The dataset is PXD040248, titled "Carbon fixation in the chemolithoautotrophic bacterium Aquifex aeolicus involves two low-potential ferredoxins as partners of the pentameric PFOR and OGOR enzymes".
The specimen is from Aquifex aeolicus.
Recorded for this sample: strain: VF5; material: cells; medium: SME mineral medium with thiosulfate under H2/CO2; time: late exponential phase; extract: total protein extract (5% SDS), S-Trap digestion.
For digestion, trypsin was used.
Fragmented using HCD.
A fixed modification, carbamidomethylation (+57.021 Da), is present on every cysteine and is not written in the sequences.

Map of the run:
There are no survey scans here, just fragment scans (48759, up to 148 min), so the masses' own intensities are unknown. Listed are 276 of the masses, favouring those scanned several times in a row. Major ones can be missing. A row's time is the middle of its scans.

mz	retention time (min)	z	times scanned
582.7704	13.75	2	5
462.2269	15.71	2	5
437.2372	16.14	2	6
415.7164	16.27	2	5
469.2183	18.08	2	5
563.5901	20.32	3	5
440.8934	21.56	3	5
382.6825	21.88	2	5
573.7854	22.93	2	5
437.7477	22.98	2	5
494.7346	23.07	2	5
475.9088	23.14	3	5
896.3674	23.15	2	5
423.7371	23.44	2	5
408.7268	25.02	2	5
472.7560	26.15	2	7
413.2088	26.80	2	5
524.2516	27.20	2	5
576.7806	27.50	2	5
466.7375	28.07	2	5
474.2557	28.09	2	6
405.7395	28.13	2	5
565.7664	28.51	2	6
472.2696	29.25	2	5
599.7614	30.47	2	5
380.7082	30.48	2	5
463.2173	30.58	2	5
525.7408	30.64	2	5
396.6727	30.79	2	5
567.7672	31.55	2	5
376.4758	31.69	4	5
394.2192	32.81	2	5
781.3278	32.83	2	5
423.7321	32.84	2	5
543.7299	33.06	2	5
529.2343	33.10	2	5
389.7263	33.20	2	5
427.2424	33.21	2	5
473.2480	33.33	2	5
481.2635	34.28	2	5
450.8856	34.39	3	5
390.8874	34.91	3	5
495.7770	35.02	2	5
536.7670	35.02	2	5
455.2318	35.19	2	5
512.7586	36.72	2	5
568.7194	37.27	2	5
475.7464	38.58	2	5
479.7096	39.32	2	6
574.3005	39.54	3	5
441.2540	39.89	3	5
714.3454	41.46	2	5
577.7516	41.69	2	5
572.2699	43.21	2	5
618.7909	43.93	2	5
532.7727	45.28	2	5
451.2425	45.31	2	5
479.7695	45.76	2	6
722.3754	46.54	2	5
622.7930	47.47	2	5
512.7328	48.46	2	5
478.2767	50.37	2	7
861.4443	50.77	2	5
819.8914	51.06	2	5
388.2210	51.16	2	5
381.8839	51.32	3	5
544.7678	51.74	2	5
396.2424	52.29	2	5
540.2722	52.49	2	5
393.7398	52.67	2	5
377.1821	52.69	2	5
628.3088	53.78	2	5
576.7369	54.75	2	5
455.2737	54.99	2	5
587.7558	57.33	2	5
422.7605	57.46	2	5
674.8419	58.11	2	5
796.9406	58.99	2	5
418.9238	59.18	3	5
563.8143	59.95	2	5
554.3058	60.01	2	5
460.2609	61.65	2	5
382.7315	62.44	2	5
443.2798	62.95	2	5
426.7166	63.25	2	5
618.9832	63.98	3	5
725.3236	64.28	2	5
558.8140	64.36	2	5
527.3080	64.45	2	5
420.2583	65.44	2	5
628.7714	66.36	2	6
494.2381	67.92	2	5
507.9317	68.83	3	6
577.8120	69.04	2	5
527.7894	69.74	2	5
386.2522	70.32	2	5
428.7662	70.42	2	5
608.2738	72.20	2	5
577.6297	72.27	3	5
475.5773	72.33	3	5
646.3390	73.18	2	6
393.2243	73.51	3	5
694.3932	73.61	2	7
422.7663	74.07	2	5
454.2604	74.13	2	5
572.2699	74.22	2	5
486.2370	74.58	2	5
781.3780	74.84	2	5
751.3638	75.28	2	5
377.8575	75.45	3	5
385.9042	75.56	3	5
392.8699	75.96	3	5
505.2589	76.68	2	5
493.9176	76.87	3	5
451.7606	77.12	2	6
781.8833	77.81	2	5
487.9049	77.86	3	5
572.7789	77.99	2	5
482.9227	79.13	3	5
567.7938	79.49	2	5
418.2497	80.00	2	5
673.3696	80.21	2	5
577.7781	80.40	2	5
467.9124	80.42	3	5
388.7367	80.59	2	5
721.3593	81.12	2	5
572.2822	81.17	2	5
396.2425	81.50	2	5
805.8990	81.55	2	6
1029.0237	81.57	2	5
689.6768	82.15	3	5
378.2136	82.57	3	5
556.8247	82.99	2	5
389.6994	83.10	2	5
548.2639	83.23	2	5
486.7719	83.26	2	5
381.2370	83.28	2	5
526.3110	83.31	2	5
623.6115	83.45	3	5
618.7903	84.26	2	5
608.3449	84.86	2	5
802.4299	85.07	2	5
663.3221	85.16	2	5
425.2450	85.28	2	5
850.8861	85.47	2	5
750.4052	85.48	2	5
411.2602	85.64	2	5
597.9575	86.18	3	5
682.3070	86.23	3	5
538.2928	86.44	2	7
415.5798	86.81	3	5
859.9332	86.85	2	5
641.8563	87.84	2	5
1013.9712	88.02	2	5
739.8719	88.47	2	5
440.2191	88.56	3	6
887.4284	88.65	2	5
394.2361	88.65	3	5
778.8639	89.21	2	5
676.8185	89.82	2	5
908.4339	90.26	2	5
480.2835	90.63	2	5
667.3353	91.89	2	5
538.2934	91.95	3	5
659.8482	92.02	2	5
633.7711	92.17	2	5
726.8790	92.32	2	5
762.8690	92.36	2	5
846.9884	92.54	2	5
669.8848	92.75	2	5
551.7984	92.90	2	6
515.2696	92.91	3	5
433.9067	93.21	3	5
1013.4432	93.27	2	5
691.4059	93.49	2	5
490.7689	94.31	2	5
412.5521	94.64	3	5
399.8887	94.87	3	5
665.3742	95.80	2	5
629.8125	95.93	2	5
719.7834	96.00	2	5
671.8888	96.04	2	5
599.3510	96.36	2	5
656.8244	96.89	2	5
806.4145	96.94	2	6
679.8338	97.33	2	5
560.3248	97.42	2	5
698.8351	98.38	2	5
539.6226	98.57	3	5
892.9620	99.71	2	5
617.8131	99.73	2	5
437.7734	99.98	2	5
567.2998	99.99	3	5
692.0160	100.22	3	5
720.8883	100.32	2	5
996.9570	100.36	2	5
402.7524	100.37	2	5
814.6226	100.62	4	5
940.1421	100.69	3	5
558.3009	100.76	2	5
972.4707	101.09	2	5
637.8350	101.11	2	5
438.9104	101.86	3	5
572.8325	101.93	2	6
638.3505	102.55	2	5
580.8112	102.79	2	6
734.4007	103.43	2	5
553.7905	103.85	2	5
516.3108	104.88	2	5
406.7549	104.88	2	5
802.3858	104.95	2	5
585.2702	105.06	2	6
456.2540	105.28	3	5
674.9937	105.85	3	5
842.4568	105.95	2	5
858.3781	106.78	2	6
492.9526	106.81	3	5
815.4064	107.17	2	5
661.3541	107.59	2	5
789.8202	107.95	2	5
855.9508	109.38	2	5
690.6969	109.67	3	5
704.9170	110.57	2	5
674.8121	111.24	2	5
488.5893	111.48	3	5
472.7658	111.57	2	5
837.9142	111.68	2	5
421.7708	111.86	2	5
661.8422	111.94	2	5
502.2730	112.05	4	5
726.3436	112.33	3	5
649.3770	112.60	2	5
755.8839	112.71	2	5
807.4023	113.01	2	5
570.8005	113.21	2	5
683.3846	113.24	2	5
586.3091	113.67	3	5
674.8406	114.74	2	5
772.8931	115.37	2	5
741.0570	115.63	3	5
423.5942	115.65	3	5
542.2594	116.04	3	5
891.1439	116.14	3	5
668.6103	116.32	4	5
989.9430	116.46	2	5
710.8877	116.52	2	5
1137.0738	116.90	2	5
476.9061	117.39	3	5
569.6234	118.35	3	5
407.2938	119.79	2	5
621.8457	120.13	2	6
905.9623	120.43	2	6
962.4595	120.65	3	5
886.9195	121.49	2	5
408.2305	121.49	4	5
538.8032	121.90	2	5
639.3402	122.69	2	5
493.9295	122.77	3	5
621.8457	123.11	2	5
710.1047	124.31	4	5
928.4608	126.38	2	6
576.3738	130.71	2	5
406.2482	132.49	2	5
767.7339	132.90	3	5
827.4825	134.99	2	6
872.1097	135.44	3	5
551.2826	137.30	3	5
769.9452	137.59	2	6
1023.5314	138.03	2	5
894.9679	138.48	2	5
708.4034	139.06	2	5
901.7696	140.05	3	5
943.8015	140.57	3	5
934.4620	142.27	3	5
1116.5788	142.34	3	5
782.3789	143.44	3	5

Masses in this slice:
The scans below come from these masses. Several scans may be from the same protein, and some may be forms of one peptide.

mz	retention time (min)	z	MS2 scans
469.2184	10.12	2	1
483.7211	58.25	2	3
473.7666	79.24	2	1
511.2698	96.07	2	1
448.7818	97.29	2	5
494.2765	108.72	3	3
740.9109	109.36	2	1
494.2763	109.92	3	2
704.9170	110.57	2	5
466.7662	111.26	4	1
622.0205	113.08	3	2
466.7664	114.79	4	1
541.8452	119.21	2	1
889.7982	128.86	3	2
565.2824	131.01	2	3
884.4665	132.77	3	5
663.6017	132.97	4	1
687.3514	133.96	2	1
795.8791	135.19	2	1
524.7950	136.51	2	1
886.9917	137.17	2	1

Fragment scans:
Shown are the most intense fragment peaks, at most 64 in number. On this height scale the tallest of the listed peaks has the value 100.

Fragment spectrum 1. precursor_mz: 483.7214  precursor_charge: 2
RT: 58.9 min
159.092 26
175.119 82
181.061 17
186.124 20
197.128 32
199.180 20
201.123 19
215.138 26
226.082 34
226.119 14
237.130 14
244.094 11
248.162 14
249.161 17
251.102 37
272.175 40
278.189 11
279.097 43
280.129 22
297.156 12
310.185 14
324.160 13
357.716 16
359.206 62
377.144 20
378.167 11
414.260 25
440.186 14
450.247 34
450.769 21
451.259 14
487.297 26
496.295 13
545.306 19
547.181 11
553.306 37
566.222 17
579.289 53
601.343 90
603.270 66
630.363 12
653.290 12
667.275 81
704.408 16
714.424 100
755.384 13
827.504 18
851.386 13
Plausible peptides: {"LWTM(ox)EDR": "95%"}
From: SoxAX cytochrome complex subunit A (aq_1807, O67673)
Fragment matches:
175.119	y1
667.275	y5
603.270	y5-CH4SO
272.175	a2
159.092	immonium W
566.222	y4
Further peaks fit a co-eluting peptide: ENVDYIINKPSR, charge 3, m/z 483.26; its peaks: b2 244.094, y3 359.206, y4 487.297, y5 601.343, y6 714.424, y7 827.504

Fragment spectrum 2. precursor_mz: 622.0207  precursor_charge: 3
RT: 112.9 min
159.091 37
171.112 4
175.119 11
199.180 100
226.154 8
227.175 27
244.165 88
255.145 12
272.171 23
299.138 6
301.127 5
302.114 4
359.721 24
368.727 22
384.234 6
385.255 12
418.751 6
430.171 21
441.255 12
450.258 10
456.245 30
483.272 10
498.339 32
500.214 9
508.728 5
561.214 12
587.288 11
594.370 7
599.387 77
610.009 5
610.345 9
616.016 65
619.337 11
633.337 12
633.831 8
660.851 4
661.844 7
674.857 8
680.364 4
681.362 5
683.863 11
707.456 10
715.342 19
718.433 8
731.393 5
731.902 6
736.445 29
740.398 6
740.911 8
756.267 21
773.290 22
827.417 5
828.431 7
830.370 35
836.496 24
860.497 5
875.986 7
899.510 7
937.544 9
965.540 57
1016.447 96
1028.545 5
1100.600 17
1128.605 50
Plausible peptides: {"LGGRPILEEYHTLIPR": "99%"}
From: Heterodisulfide reductase subunit A (hdrA, O66715)
Fragment matches:
599.387	y5
616.016	p-H2O+++
965.540	b9
1128.605	b10
498.339	y4
736.445	y6
836.496	b8
359.721	y6-H2O++
272.171	y2
368.727	y6++
430.171	int(EYH)
633.337	b11++
255.145	y2-NH3
385.255	y3
441.255	y7-H2O++
175.119	y1
683.863	b12++
483.272	b9++
450.258	y7++
707.456	b7
937.544	a9
718.433	y6-H2O
674.857	b12-H2O++
740.911	y12++
875.986	y15++
594.370	b6
899.510	y7
384.234	b4
740.398	b13++
418.751	b8++
1028.545	y8
731.393	b13-H2O++
301.127	int(YH)
171.112	b2
Further peaks fit a co-eluting peptide: LIWDQMPDPK, charge 2, m/z 621.81; its peaks: b2 227.175, y2 244.165, y4 456.245, y5 587.288, y6 715.342, y7 830.370, y8 1016.447

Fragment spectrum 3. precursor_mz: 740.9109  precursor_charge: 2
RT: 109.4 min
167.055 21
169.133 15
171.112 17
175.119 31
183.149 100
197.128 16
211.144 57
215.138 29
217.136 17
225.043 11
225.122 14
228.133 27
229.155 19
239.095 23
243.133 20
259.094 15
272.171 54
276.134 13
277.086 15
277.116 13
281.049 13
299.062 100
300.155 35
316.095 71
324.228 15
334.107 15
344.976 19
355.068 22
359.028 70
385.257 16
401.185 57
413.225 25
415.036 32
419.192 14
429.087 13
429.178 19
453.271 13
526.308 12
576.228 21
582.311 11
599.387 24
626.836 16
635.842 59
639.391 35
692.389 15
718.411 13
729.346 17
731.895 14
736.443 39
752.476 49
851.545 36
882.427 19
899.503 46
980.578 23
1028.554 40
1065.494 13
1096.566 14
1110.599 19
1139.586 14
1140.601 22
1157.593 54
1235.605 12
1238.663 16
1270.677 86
Compared with scan 2, this peptide measures about 383.23 Da lighter. The peaks in common include that scan's y1, y2, y3, y5, y6, y7 and y8. Moved by the same mass: scan 2's b6 to 211.144 (b2 here), b7 to 324.228 (b3 here), b8 to 453.271 (b4 here), b9 to 582.311 (b5 here).
Plausible peptides: {"PILEEYHTLIPR": "99%"}
From: Heterodisulfide reductase subunit A (hdrA, O66715)
Fragment matches:
183.149	a2
1270.677	y10
635.842	y10++
211.144	b2
272.171	y2
1157.593	y9
899.503	y7
1028.554	y8
736.443	y6
175.119	y1
215.138	int(TL)
599.387	y5
243.133	int(LE)
882.427	b7
385.257	y3
626.836	y10-H2O++
197.128	int(TL-H2O)
324.228	b3
692.389	y11++
259.094	int(EE)
1096.566	b9
1139.586	y9-H2O
225.122	int(LE-H2O)
453.271	b4
582.311	b5

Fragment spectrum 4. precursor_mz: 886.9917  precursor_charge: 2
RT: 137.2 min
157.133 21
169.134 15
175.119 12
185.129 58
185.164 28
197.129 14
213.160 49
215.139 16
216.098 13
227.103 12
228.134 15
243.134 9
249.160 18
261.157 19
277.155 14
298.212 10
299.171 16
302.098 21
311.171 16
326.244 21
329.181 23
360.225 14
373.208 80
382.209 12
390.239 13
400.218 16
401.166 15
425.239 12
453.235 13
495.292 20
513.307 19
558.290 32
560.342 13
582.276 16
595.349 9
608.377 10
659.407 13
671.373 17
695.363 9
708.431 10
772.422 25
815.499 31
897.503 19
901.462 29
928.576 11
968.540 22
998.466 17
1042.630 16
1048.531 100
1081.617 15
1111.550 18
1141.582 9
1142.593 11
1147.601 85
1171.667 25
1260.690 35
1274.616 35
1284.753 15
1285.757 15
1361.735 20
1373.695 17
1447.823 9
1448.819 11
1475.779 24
Plausible peptides: {"IALNTLVFETLGQPEK": "99%"}
From: UPF0128 protein aq_756 (aq_756, O66958)
Fragment matches:
1048.531	y9
1147.601	y10
373.208	y3
185.129	b2
213.160	int(LV)
1260.690	y11
558.290	y5
901.462	y8
185.164	int(LV-CO)
772.422	y7
1475.779	y13
329.181	int(LNT)
157.133	a2
495.292	b5-H2O
1361.735	y12
513.307	b5
671.373	y6
400.218	int(ALNT)
215.139	int(TL)
311.171	int(LNT-H2O)
299.171	int(ALN)
228.134	int(LN)
197.129	int(TL-H2O)
216.098	int(NT)
227.103	int(PE)
298.212	b3
608.377	b6-H2O
708.431	b7-NH3

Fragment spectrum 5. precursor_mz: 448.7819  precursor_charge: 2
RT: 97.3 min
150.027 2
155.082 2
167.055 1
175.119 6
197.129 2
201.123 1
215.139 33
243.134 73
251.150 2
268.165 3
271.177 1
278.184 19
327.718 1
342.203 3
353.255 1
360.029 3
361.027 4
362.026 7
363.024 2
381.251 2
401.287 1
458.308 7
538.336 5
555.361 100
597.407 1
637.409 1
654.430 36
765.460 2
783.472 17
Plausible peptides: {"IEVPGLIR": "99%"}
From: SoxAX cytochrome complex subunit A (aq_1807, O67673)
Fragment matches:
555.361	y5
243.134	b2
654.430	y6
215.139	a2
278.184	y5++
783.472	y7
458.308	y4
175.119	y1
538.336	y5-NH3
268.165	int(PGL)
342.203	b3
197.129	int(VP)
765.460	y7-H2O
381.251	int(PGLI)
155.082	int(PG)
327.718	y6++
637.409	y6-NH3
271.177	y2-NH3
401.287	y3

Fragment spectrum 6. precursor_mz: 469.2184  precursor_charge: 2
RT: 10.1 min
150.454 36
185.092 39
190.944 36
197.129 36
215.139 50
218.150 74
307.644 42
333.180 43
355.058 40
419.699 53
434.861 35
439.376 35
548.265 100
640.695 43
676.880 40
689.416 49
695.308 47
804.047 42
Plausible peptides: {"EIM(ox)NTDAK": "99%"}
From: 1,4-alpha-glucan branching enzyme GlgB (glgB, O66936)
Fragment matches:
548.265	y5
218.150	y2
215.139	a2
695.308	y6
333.180	y3

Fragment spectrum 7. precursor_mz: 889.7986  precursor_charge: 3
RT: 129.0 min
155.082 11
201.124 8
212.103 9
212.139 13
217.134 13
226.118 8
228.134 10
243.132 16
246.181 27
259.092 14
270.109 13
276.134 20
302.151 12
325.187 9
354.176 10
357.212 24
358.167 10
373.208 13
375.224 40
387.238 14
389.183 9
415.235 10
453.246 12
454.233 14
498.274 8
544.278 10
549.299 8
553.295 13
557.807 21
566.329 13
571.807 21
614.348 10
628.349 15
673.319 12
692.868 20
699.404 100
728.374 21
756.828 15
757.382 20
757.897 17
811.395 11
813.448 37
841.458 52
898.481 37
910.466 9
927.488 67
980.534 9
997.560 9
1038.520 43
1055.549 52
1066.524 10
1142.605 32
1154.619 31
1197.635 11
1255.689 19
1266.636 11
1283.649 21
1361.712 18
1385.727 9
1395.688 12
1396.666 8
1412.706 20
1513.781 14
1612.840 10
Plausible peptides: {"M(ox)KPQQVLGPFIEEVQNNPNIEVK": "99%"}
From: Heterodisulfide reductase subunit A (hdrA, O66715)
Fragment matches:
699.404	y6
927.488	y8
1055.549	y9
841.458	b7
1038.520	y9-NH3
375.224	y3
898.481	b8
813.448	y7
1142.605	b10
1154.619	y10
246.181	y2
357.212	y3-H2O
571.807	b10++
728.374	b6
1283.649	y11
692.868	b12++
757.382	b13++
276.134	b2
1412.706	y12
1255.689	b11
243.132	int(IE)
628.349	b11++
1513.781	b13
259.092	int(EE)
454.233	int(PNIE)
212.139	b2-CH4SO
566.329	int(PQQVL)
553.295	int(PNIEV)
453.246	int(PQQV)
302.151	int(GPF)
1395.688	y12-NH3
1266.636	y11-NH3
155.082	int(GP)
415.235	int(LGPF)
354.176	int(PQQ)
1612.840	b14
228.134	int(QV)
325.187	int(PNI)
910.466	y8-NH3
212.103	int(NP)
226.118	int(PQ)
498.274	b9++

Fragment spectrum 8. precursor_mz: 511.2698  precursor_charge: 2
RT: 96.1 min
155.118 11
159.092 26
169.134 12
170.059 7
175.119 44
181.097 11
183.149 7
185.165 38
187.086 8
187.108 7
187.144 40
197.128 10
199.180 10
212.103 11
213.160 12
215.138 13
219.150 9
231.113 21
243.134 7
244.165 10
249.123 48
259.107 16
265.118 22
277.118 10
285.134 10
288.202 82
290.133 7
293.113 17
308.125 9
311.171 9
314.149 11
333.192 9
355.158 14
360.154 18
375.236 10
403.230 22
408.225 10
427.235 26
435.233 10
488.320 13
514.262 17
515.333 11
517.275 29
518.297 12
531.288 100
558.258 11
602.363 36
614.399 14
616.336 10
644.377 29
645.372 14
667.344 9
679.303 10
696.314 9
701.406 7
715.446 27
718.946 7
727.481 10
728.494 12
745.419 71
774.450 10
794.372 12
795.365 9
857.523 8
Plausible peptides: {"EFTIQDLR": "99%"}
From: UPF0128 protein aq_756 (aq_756, O66958)
Fragment matches:
531.288	y4
288.202	y2
745.419	y6
249.123	a2
175.119	y1
644.377	y5
403.230	y3
360.154	b3-H2O
514.262	y4-NH3
259.107	b2-H2O
277.118	b2
Further peaks fit a co-eluting peptide: SGYLNLISR, charge 2, m/z 511.79; its peaks: b3 308.125, y3 375.236, y4 488.320, y5 602.363, y6 715.446

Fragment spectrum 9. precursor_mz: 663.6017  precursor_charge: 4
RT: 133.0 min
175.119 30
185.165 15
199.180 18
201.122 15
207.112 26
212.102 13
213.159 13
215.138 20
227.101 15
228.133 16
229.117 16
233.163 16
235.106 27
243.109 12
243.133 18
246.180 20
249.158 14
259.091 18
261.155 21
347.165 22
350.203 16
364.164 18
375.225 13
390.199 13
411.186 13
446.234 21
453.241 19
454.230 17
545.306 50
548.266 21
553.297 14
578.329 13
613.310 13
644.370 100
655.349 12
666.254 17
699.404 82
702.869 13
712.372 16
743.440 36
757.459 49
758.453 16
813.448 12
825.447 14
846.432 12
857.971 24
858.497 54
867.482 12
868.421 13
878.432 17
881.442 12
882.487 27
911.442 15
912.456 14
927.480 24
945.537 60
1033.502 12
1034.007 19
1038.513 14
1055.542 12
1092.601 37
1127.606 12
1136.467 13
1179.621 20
Against scan 7, the neutral mass is about 16.00 Da lighter. The peaks in common include scan 7's y2, y3, y6, y7, y8 and y9. Moved by the same mass: scan 7's b6 to 712.372, b8 to 882.487.
Plausible peptides: {"MKPQQVLGPFIEEVQNNPNIEVK": "90%"}
From: Heterodisulfide reductase subunit A (hdrA, O66715)
Fragment matches:
699.404	y6
882.487	b8
927.480	y8
246.180	y2
243.133	b4++
350.203	y6++
712.372	b6
1038.513	y9-NH3
375.225	y3
613.310	b5
1055.542	y9
813.448	y7
Further peaks fit a co-eluting peptide: FSFSTLVVVGDR, charge 2, m/z 663.85; its peaks: y1 175.119, b2 235.106, y3 347.165, y4 446.234, y5 545.306, y6 644.370, y7 757.459, y8 858.497, y9 945.537, y10 1092.601

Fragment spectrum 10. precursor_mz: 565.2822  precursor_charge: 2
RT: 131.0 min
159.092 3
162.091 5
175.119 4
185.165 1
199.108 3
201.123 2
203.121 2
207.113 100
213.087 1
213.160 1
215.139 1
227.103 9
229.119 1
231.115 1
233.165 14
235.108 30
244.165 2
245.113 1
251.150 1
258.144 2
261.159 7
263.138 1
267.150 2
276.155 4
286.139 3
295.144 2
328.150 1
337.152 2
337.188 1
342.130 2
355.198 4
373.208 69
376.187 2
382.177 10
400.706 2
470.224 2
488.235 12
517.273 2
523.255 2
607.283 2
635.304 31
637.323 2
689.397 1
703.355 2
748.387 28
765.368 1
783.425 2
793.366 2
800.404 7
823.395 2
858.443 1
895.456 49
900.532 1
Plausible peptides: {"SFFLFDPEK": "99%"}
From: SoxAX cytochrome complex subunit A (aq_1807, O67673)
Fragment matches:
207.113	a2
373.208	y3
895.456	y7
635.304	y5
235.108	b2
748.387	y6
233.165	int(FL-CO)
488.235	y4
382.177	b3
227.103	int(PE)
261.159	int(FL)
355.198	y3-H2O
276.155	y2
199.108	int(PE-CO)
267.150	int(FF-CO)
523.255	int(FLFD)
470.224	y4-H2O
258.144	y2-H2O
342.130	int(DPE)
295.144	int(FF)
376.187	int(LFD)
213.087	int(DP)

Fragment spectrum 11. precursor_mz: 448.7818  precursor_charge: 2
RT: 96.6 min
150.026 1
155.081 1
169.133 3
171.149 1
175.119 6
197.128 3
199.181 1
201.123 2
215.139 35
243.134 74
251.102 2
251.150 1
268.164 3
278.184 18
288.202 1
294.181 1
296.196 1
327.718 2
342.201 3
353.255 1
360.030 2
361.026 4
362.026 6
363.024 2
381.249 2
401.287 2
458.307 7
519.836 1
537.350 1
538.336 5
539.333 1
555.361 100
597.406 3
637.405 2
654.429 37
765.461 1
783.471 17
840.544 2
Same precursor as scan 5. The peaks in common include scan 5's y1, y3, y4, y5, y5++, y6, y6++ and y7.
Plausible peptides: {"IEVPGLIR": "99%"}
From: SoxAX cytochrome complex subunit A (aq_1807, O67673)
Fragment matches:
555.361	y5
243.134	b2
654.429	y6
215.139	a2
278.184	y5++
783.471	y7
458.307	y4
175.119	y1
538.336	y5-NH3
197.128	int(VP)
342.201	b3
268.164	int(PGL)
169.133	int(VP-CO)
327.718	y6++
381.249	int(PGLI)
401.287	y3
637.405	y6-NH3
155.081	int(PG)
765.461	y7-H2O
288.202	y2

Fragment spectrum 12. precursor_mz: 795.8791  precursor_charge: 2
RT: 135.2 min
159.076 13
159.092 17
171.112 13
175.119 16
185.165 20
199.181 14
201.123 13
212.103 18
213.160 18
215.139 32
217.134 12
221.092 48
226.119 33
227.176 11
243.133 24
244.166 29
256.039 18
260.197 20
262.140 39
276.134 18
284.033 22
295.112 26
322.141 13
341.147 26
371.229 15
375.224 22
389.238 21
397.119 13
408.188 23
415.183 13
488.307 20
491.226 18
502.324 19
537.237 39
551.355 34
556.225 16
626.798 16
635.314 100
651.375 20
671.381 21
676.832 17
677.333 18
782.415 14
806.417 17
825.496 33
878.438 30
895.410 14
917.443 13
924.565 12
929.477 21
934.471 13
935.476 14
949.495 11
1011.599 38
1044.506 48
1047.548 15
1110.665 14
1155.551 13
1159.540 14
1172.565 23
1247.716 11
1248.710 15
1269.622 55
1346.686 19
Plausible peptides: {"YGTPQDFMYLIDK": "99%"}
From: 1,4-alpha-glucan branching enzyme GlgB (glgB, O66936)
Fragment matches:
635.314	y10++
1269.622	y10
221.092	b2
1044.506	y8
262.140	y2
341.147	int(PQD)
1172.565	y9
375.224	y3
929.477	y7
488.307	y4
651.375	y5
677.333	y11-NH3++
676.832	y11-H2O++
626.798	y10-NH3++
782.415	y6
1155.551	y9-NH3
322.141	b3

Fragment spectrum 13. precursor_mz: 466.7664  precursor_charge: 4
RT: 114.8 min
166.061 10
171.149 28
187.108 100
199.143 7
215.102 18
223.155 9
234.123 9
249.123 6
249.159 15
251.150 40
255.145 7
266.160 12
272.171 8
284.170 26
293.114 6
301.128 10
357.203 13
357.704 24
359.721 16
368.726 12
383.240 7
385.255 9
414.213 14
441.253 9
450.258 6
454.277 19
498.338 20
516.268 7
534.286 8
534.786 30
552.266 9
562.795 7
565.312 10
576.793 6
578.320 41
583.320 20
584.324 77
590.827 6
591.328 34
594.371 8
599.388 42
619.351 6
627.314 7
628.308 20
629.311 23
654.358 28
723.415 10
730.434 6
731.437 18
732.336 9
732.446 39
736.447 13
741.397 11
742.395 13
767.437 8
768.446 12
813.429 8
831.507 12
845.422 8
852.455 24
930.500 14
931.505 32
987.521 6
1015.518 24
The same neutral mass as scan 2, at another charge, but 2 min later. Shared peaks include that scan's b6, y2, y3, y4, y5, y6, y6++ and y7++.
Plausible peptides: {"LGGRPILEEYHTLIPR": "99%"}
From: Heterodisulfide reductase subunit A (hdrA, O66715)
Fragment matches:
584.324	y15+++
599.388	y5
498.338	y4
359.721	y6-H2O++
736.447	y6
368.726	y6++
565.312	y14+++
385.255	y3
441.253	y7-H2O++
272.171	y2
594.371	b6
255.145	y2-NH3
450.258	y7++
Further peaks fit a co-eluting peptide: DVLHYIAEAVHK, charge 3, m/z 465.59; its peaks: b2 215.102, y2 284.170, y3 383.240, y4 454.277, y5 583.320, b5 628.308, y6 654.358, y7 767.437, y8 930.500

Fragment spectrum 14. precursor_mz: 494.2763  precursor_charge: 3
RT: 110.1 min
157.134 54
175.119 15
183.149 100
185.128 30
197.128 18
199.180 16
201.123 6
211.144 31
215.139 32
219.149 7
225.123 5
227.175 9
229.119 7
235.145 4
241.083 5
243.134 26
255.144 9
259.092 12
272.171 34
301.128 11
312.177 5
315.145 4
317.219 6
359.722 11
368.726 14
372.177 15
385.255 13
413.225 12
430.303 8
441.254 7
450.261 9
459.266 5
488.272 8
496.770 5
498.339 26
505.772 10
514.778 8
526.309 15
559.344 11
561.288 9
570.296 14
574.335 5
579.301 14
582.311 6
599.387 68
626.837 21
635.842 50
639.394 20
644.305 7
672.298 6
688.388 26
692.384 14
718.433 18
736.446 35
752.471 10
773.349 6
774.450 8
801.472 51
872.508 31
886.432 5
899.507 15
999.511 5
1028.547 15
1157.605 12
Same neutral mass as scan 3, in a different charge state. Recurring here: scan 3's y2, y3, y5, y6, y7, y8, y10++ and y11++.
Plausible peptides: {"PILEEYHTLIPR": "99%"}
From: Heterodisulfide reductase subunit A (hdrA, O66715)
Fragment matches:
183.149	a2
599.387	y5
635.842	y10++
736.446	y6
272.171	y2
215.139	int(TL)
211.144	b2
498.339	y4
243.134	int(LE)
626.837	y10-H2O++
197.128	int(TL-H2O)
718.433	y6-H2O
199.180	int(IL-CO)
1028.547	y8
372.177	int(LEE)
175.119	y1
899.507	y7
692.384	y11++
579.301	y9++
570.296	y9-H2O++
368.726	y6++
385.255	y3
259.092	int(EE)
301.128	int(YH)
359.722	y6-H2O++
505.772	y8-H2O++
255.144	y2-NH3
450.261	y7++
227.175	int(IL)
514.778	y8++
488.272	p-H2O+++
441.254	y7-H2O++
582.311	b5
225.123	int(LE-H2O)
241.083	int(EE-H2O)

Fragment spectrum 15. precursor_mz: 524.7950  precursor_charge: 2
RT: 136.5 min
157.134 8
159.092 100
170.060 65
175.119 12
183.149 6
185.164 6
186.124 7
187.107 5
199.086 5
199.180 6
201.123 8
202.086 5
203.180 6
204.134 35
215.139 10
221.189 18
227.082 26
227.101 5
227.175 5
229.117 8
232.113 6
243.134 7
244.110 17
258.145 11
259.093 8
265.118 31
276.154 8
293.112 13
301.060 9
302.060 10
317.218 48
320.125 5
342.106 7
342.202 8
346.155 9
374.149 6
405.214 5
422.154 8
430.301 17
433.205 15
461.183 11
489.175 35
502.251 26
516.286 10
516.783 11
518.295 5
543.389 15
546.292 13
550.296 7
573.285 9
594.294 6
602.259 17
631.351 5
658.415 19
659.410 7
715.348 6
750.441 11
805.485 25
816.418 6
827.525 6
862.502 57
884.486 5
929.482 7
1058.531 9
Plausible peptides: {"WGFDLILGK": "99%"}
From: UPF0128 protein aq_756 (aq_756, O66958)
Fragment matches:
159.092	immonium W
862.502	y8
317.218	y3
204.134	y2
805.485	y7
658.415	y6
244.110	b2
430.301	y4
543.389	y5
433.205	int(GFDL)
516.783	p-NH3++ isotope
516.286	p-NH3++
342.202	int(DLI)
186.124	y2-H2O
320.125	int(GFD)
187.107	y2-NH3

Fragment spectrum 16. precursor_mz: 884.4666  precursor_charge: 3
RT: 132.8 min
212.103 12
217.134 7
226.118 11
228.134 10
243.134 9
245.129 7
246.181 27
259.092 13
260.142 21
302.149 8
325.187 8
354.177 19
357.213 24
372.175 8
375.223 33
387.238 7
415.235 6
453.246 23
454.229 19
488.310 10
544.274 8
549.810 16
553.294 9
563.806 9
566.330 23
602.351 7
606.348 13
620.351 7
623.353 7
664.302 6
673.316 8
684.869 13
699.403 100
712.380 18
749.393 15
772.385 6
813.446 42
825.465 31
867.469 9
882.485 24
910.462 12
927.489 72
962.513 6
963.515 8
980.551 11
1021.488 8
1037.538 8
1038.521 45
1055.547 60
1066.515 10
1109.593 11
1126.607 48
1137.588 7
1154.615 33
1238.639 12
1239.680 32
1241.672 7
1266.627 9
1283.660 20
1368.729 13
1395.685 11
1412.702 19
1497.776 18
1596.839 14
Same neutral mass as scan 9, at another charge and at about the same time. Shared peaks include scan 9's b6, b8, y2, y3, y6, y7, y8 and y9.
Plausible peptides: {"MKPQQVLGPFIEEVQNNPNIEVK": "99%"}
From: Heterodisulfide reductase subunit A (hdrA, O66715)
Fragment matches:
699.403	y6
927.489	y8
1055.547	y9
1126.607	b10
1038.521	y9-NH3
813.446	y7
375.223	y3
1154.615	y10
1239.680	b11
825.465	b7
246.181	y2
357.213	y3-H2O
882.485	b8
566.330	int(PQQVL)
453.246	int(PQQV)
260.142	b2
1283.660	y11
1412.702	y12
354.177	int(PQQ)
454.229	int(PNIE)
712.380	b6
1497.776	b13
749.393	b13++
1596.839	b14
684.869	b12++
1368.729	b12
259.092	int(EE)
910.462	y8-NH3
212.103	int(NP)
226.118	int(PQ)
1395.685	y12-NH3
488.310	y4
228.134	int(QV)
243.134	int(IE)
1266.627	y11-NH3
563.806	b10++
553.294	int(PNIEV)
372.175	int(IEE)
302.149	int(GPF)
325.187	int(PNI)
1037.538	y9-H2O
245.129	int(PF)
217.134	int(PF-CO)
623.353	int(PQQVLG)
602.351	y5
620.351	b11++
1137.588	y10-NH3
962.513	b9-NH3
415.235	int(LGPF)

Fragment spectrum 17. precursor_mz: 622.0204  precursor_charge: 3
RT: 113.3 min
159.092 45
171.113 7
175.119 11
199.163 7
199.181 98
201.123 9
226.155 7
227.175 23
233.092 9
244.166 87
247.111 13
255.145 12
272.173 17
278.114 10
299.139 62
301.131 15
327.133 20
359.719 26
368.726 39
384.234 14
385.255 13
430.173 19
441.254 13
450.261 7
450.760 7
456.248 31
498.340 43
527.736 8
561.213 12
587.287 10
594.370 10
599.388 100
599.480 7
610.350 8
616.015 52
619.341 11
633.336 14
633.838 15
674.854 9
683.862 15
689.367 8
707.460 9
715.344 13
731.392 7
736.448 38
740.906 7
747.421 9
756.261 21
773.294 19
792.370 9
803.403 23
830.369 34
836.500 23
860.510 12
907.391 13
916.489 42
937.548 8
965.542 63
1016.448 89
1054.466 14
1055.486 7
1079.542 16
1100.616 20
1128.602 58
Same precursor as scan 2 and at about the same time. Shared peaks include that scan's y2, y3, y4, y5, y6, y6++, y7++ and y12++.
Plausible peptides: {"LGGRPILEEYHTLIPR": "99%"}
From: Heterodisulfide reductase subunit A (hdrA, O66715)
Fragment matches:
599.388	y5
199.181	int(IL-CO)
965.542	b9
1128.602	b10
616.015	p-H2O+++
498.340	y4
368.726	y6++
736.448	y6
359.719	y6-H2O++
227.175	int(IL)
836.500	b8
1100.616	a10
430.173	int(EYH)
272.173	y2
301.131	int(YH)
683.862	b12++
633.838	b11++ isotope
384.234	b4
633.336	b11++
441.254	y7-H2O++
385.255	y3
255.145	y2-NH3
175.119	y1
594.370	b6
707.460	b7
674.854	b12-H2O++
937.548	a9
171.113	b2
450.760	y7++ isotope
740.906	y12++
450.261	y7++
731.392	b13-H2O++

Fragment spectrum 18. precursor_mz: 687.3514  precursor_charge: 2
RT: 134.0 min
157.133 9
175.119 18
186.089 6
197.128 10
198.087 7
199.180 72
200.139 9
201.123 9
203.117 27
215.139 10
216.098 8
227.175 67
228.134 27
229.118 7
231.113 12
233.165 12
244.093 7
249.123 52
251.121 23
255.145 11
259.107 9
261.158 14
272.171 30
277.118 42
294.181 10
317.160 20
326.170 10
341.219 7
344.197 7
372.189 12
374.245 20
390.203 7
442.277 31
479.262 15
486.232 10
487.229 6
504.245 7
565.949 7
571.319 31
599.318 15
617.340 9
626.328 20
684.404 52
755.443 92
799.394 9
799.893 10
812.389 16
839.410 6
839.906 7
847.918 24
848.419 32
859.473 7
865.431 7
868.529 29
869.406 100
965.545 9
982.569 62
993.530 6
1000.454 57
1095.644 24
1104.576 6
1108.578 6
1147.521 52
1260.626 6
Plausible peptides: {"LLFMGGEFGQFK": "99%"}
From: 1,4-alpha-glucan branching enzyme GlgB (glgB, O66936)
Fragment matches:
869.406	y8
199.180	a2
227.175	b2
1000.454	y9
1147.521	y10
374.245	b3
626.328	y5
812.389	y7
479.262	y4
294.181	y2
244.093	int(GGE)
1260.626	y11
Further peaks fit a co-eluting peptide: EFINLALEGLPR, charge 2, m/z 686.39; its peaks: y1 175.119, y2 272.171, b2 277.118, b3 390.203, y4 442.277, b4 504.245, y5 571.319, y6 684.404, y7 755.443, y8 868.529, y9 982.569, y10 1095.644

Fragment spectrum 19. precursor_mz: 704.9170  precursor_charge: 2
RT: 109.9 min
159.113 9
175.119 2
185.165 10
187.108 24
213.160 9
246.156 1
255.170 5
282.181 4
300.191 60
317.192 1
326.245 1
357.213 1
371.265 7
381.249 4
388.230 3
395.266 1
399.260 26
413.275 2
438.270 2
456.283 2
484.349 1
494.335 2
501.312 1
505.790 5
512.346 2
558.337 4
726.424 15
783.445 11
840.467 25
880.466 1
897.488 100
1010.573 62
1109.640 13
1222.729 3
Plausible peptides: {"SVLVIGGGPAGLAAAR": "99%"}
From: Heterodisulfide reductase subunit A (hdrA, O66715)
Fragment matches:
897.488	y11
1010.573	y12
300.191	b3
399.260	b4
840.467	y10
187.108	b2
726.424	y8
1109.640	y13
783.445	y9
185.165	int(VL-CO)
213.160	int(VL)
159.113	a2
371.265	a4
505.790	y12++
558.337	y6
282.181	b3-H2O
381.249	b4-H2O
388.230	y4
1222.729	y14
175.119	y1
512.346	b5
494.335	b5-H2O
317.192	y3
246.156	y2
326.245	int(LVI)
501.312	y5
484.349	a5
880.466	y11-NH3

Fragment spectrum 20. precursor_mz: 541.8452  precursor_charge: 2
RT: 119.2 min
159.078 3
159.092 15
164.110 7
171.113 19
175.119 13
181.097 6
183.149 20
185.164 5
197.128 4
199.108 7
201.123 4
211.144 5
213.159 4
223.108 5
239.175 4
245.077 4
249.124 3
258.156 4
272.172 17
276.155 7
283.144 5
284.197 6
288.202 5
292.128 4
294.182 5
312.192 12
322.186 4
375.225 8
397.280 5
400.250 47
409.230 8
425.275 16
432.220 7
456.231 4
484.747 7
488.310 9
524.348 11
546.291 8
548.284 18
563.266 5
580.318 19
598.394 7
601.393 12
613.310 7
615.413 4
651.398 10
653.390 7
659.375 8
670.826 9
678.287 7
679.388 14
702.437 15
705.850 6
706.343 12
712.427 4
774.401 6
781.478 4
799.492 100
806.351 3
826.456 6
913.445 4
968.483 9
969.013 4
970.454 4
Plausible peptides: {"LGIPTILVEK": "99%"}
From: Heterodisulfide reductase subunit A (hdrA, O66715)
Fragment matches:
799.492	y7
400.250	y7++
171.113	b2
425.275	int(IPTI)
702.437	y6
312.192	int(IPT)
601.393	y5
524.348	int(PTILV)
488.310	y4
375.225	y3
276.155	y2
653.390	int(PTILVE)
284.197	b3
294.182	int(IPT-H2O)
781.478	y7-H2O

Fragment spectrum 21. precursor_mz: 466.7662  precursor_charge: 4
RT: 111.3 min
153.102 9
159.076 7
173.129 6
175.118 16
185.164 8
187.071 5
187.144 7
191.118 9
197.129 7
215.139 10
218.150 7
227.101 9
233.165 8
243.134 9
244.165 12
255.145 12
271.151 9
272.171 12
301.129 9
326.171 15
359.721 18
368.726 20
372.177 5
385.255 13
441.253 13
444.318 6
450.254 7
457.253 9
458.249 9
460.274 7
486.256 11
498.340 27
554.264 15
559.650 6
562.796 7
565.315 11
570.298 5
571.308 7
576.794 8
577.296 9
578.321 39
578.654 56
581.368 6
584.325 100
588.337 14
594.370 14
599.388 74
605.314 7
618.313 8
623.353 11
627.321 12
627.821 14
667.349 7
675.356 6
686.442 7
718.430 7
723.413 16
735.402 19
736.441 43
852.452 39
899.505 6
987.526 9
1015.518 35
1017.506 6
The same precursor as scan 13, but 4 min earlier. Recurring here: that scan's y3, y4, y5, y6, y6++, y7++, y14+++ and y15+++.
Plausible peptides: {"LGGRPILEEYHTLIPR": "98%"}
From: Heterodisulfide reductase subunit A (hdrA, O66715)
Fragment matches:
584.325	y15+++
599.388	y5
736.441	y6
498.340	y4
368.726	y6++
359.721	y6-H2O++
175.118	y1
627.821	y10-NH3++ isotope
594.370	b6
385.255	y3
441.253	y7-H2O++
627.321	y10-NH3++
255.145	y2-NH3
272.171	y2
565.315	y14+++
215.139	int(TL)
243.134	int(LE)
153.102	b2-H2O
301.129	int(YH)
271.151	int(GGR)
197.129	int(TL-H2O)
718.430	y6-H2O
450.254	y7++
187.144	int(TL-CO)
581.368	y5-H2O
899.505	y7
372.177	int(LEE)
570.298	y9-H2O++

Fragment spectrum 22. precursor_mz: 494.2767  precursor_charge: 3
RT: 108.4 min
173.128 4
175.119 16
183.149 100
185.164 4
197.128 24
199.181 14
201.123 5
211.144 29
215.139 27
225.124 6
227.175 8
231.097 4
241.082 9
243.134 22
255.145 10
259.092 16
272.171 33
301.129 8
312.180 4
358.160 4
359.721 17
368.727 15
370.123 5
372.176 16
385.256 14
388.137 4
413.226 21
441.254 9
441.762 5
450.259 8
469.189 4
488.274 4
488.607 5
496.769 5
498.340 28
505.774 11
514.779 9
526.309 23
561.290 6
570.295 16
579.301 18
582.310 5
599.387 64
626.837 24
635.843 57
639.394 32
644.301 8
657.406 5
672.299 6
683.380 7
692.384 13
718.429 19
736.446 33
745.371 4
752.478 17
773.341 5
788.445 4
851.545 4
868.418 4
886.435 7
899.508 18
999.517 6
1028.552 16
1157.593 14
The same neutral mass as scan 3, at another charge. The peaks in common include that scan's y3, y5, y6, y7, y8, y9, y10++ and y11++.
Plausible peptides: {"PILEEYHTLIPR": "99%"}
From: Heterodisulfide reductase subunit A (hdrA, O66715)
Fragment matches:
183.149	a2
599.387	y5
635.843	y10++
736.446	y6
272.171	y2
211.144	b2
498.340	y4
215.139	int(TL)
626.837	y10-H2O++
197.128	int(TL-H2O)
243.134	int(LE)
718.429	y6-H2O
899.508	y7
579.301	y9++
359.721	y6-H2O++
1028.552	y8
372.176	int(LEE)
175.119	y1
259.092	int(EE)
570.295	y9-H2O++
368.727	y6++
199.181	int(IL-CO)
1157.593	y9
385.256	y3
692.384	y11++
505.774	y8-H2O++
255.145	y2-NH3
241.082	int(EE-H2O)
514.779	y8++
441.254	y7-H2O++
227.175	int(IL)
301.129	int(YH)
450.259	y7++
683.380	y11-H2O++
225.124	int(LE-H2O)
488.607	p-H2O+++ isotope
582.310	b5
231.097	int(EE-CO)
745.371	b6
488.274	p-H2O+++

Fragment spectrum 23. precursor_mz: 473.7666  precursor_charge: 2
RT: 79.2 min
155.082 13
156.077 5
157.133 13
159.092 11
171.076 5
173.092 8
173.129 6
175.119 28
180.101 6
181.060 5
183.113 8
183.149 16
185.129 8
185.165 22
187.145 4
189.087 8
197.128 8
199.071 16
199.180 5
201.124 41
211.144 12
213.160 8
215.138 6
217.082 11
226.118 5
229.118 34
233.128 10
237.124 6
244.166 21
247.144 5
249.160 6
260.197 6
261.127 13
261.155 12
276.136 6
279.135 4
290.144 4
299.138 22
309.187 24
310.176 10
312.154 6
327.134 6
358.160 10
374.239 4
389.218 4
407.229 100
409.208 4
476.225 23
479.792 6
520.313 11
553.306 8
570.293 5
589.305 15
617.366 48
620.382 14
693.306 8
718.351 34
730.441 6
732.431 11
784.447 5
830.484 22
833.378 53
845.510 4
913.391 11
Plausible peptides: {"ESLPLPYK": "99%"}
From: UPF0128 protein aq_756 (aq_756, O66958)
Fragment matches:
407.229	y3
617.366	y5
309.187	y5++
199.071	b2-H2O
217.082	b2
520.313	y4
310.176	y2
189.087	a2
312.154	b3-H2O
409.208	b4-H2O
389.218	y3-H2O

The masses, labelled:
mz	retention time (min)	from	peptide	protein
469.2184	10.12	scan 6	EIM(ox)NTDAK	glgB
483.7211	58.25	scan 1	LWTM(ox)EDR	SoxAX cytochrome complex subunit A (O67673)
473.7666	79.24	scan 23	ESLPLPYK	aq_756
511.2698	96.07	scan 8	EFTIQDLR	aq_756
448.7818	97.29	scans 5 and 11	IEVPGLIR	SoxAX cytochrome complex subunit A (O67673)
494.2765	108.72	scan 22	PILEEYHTLIPR	hdrA
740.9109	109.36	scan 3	PILEEYHTLIPR	hdrA
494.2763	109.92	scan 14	PILEEYHTLIPR	hdrA
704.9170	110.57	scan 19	SVLVIGGGPAGLAAAR	hdrA
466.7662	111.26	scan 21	LGGRPILEEYHTLIPR	hdrA
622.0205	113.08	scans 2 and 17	LGGRPILEEYHTLIPR	hdrA
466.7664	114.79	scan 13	LGGRPILEEYHTLIPR	hdrA
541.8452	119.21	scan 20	LGIPTILVEK	hdrA
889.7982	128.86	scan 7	M(ox)KPQQVLGPFIEEVQNNPNIEVK	hdrA
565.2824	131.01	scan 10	SFFLFDPEK	SoxAX cytochrome complex subunit A (O67673)
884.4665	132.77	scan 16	MKPQQVLGPFIEEVQNNPNIEVK	hdrA
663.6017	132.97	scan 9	MKPQQVLGPFIEEVQNNPNIEVK	hdrA
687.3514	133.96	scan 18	LLFMGGEFGQFK	glgB
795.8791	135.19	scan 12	YGTPQDFMYLIDK	glgB
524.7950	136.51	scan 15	WGFDLILGK	aq_756
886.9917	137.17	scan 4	IALNTLVFETLGQPEK	aq_756

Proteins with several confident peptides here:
- Scans 1, 5, 10 and 11: 3 peptides of SoxAX cytochrome complex subunit A (aq_1807, O67673). These scans cover residues 203-209, 216-224 and 260-267 of its 267 residues.
- Scans 2, 3, 7, 9, 13, 14, 16, 17, 19, 20, 21 and 22: 5 peptides of Heterodisulfide reductase subunit A (hdrA, O66715). These scans cover residues 4-19, 24-33, 37-52 and 54-76 of its 352 residues.
- Scans 4, 8, 15 and 23: 4 peptides of UPF0128 protein aq_756 (aq_756, O66958). These scans cover residues 10-25, 28-35, 37-45 and 154-161 of its 229 residues.
- Scans 6, 12 and 18: 3 peptides of 1,4-alpha-glucan branching enzyme GlgB (glgB, O66936). These scans cover residues 218-230, 469-480 and 580-587 of its 630 residues.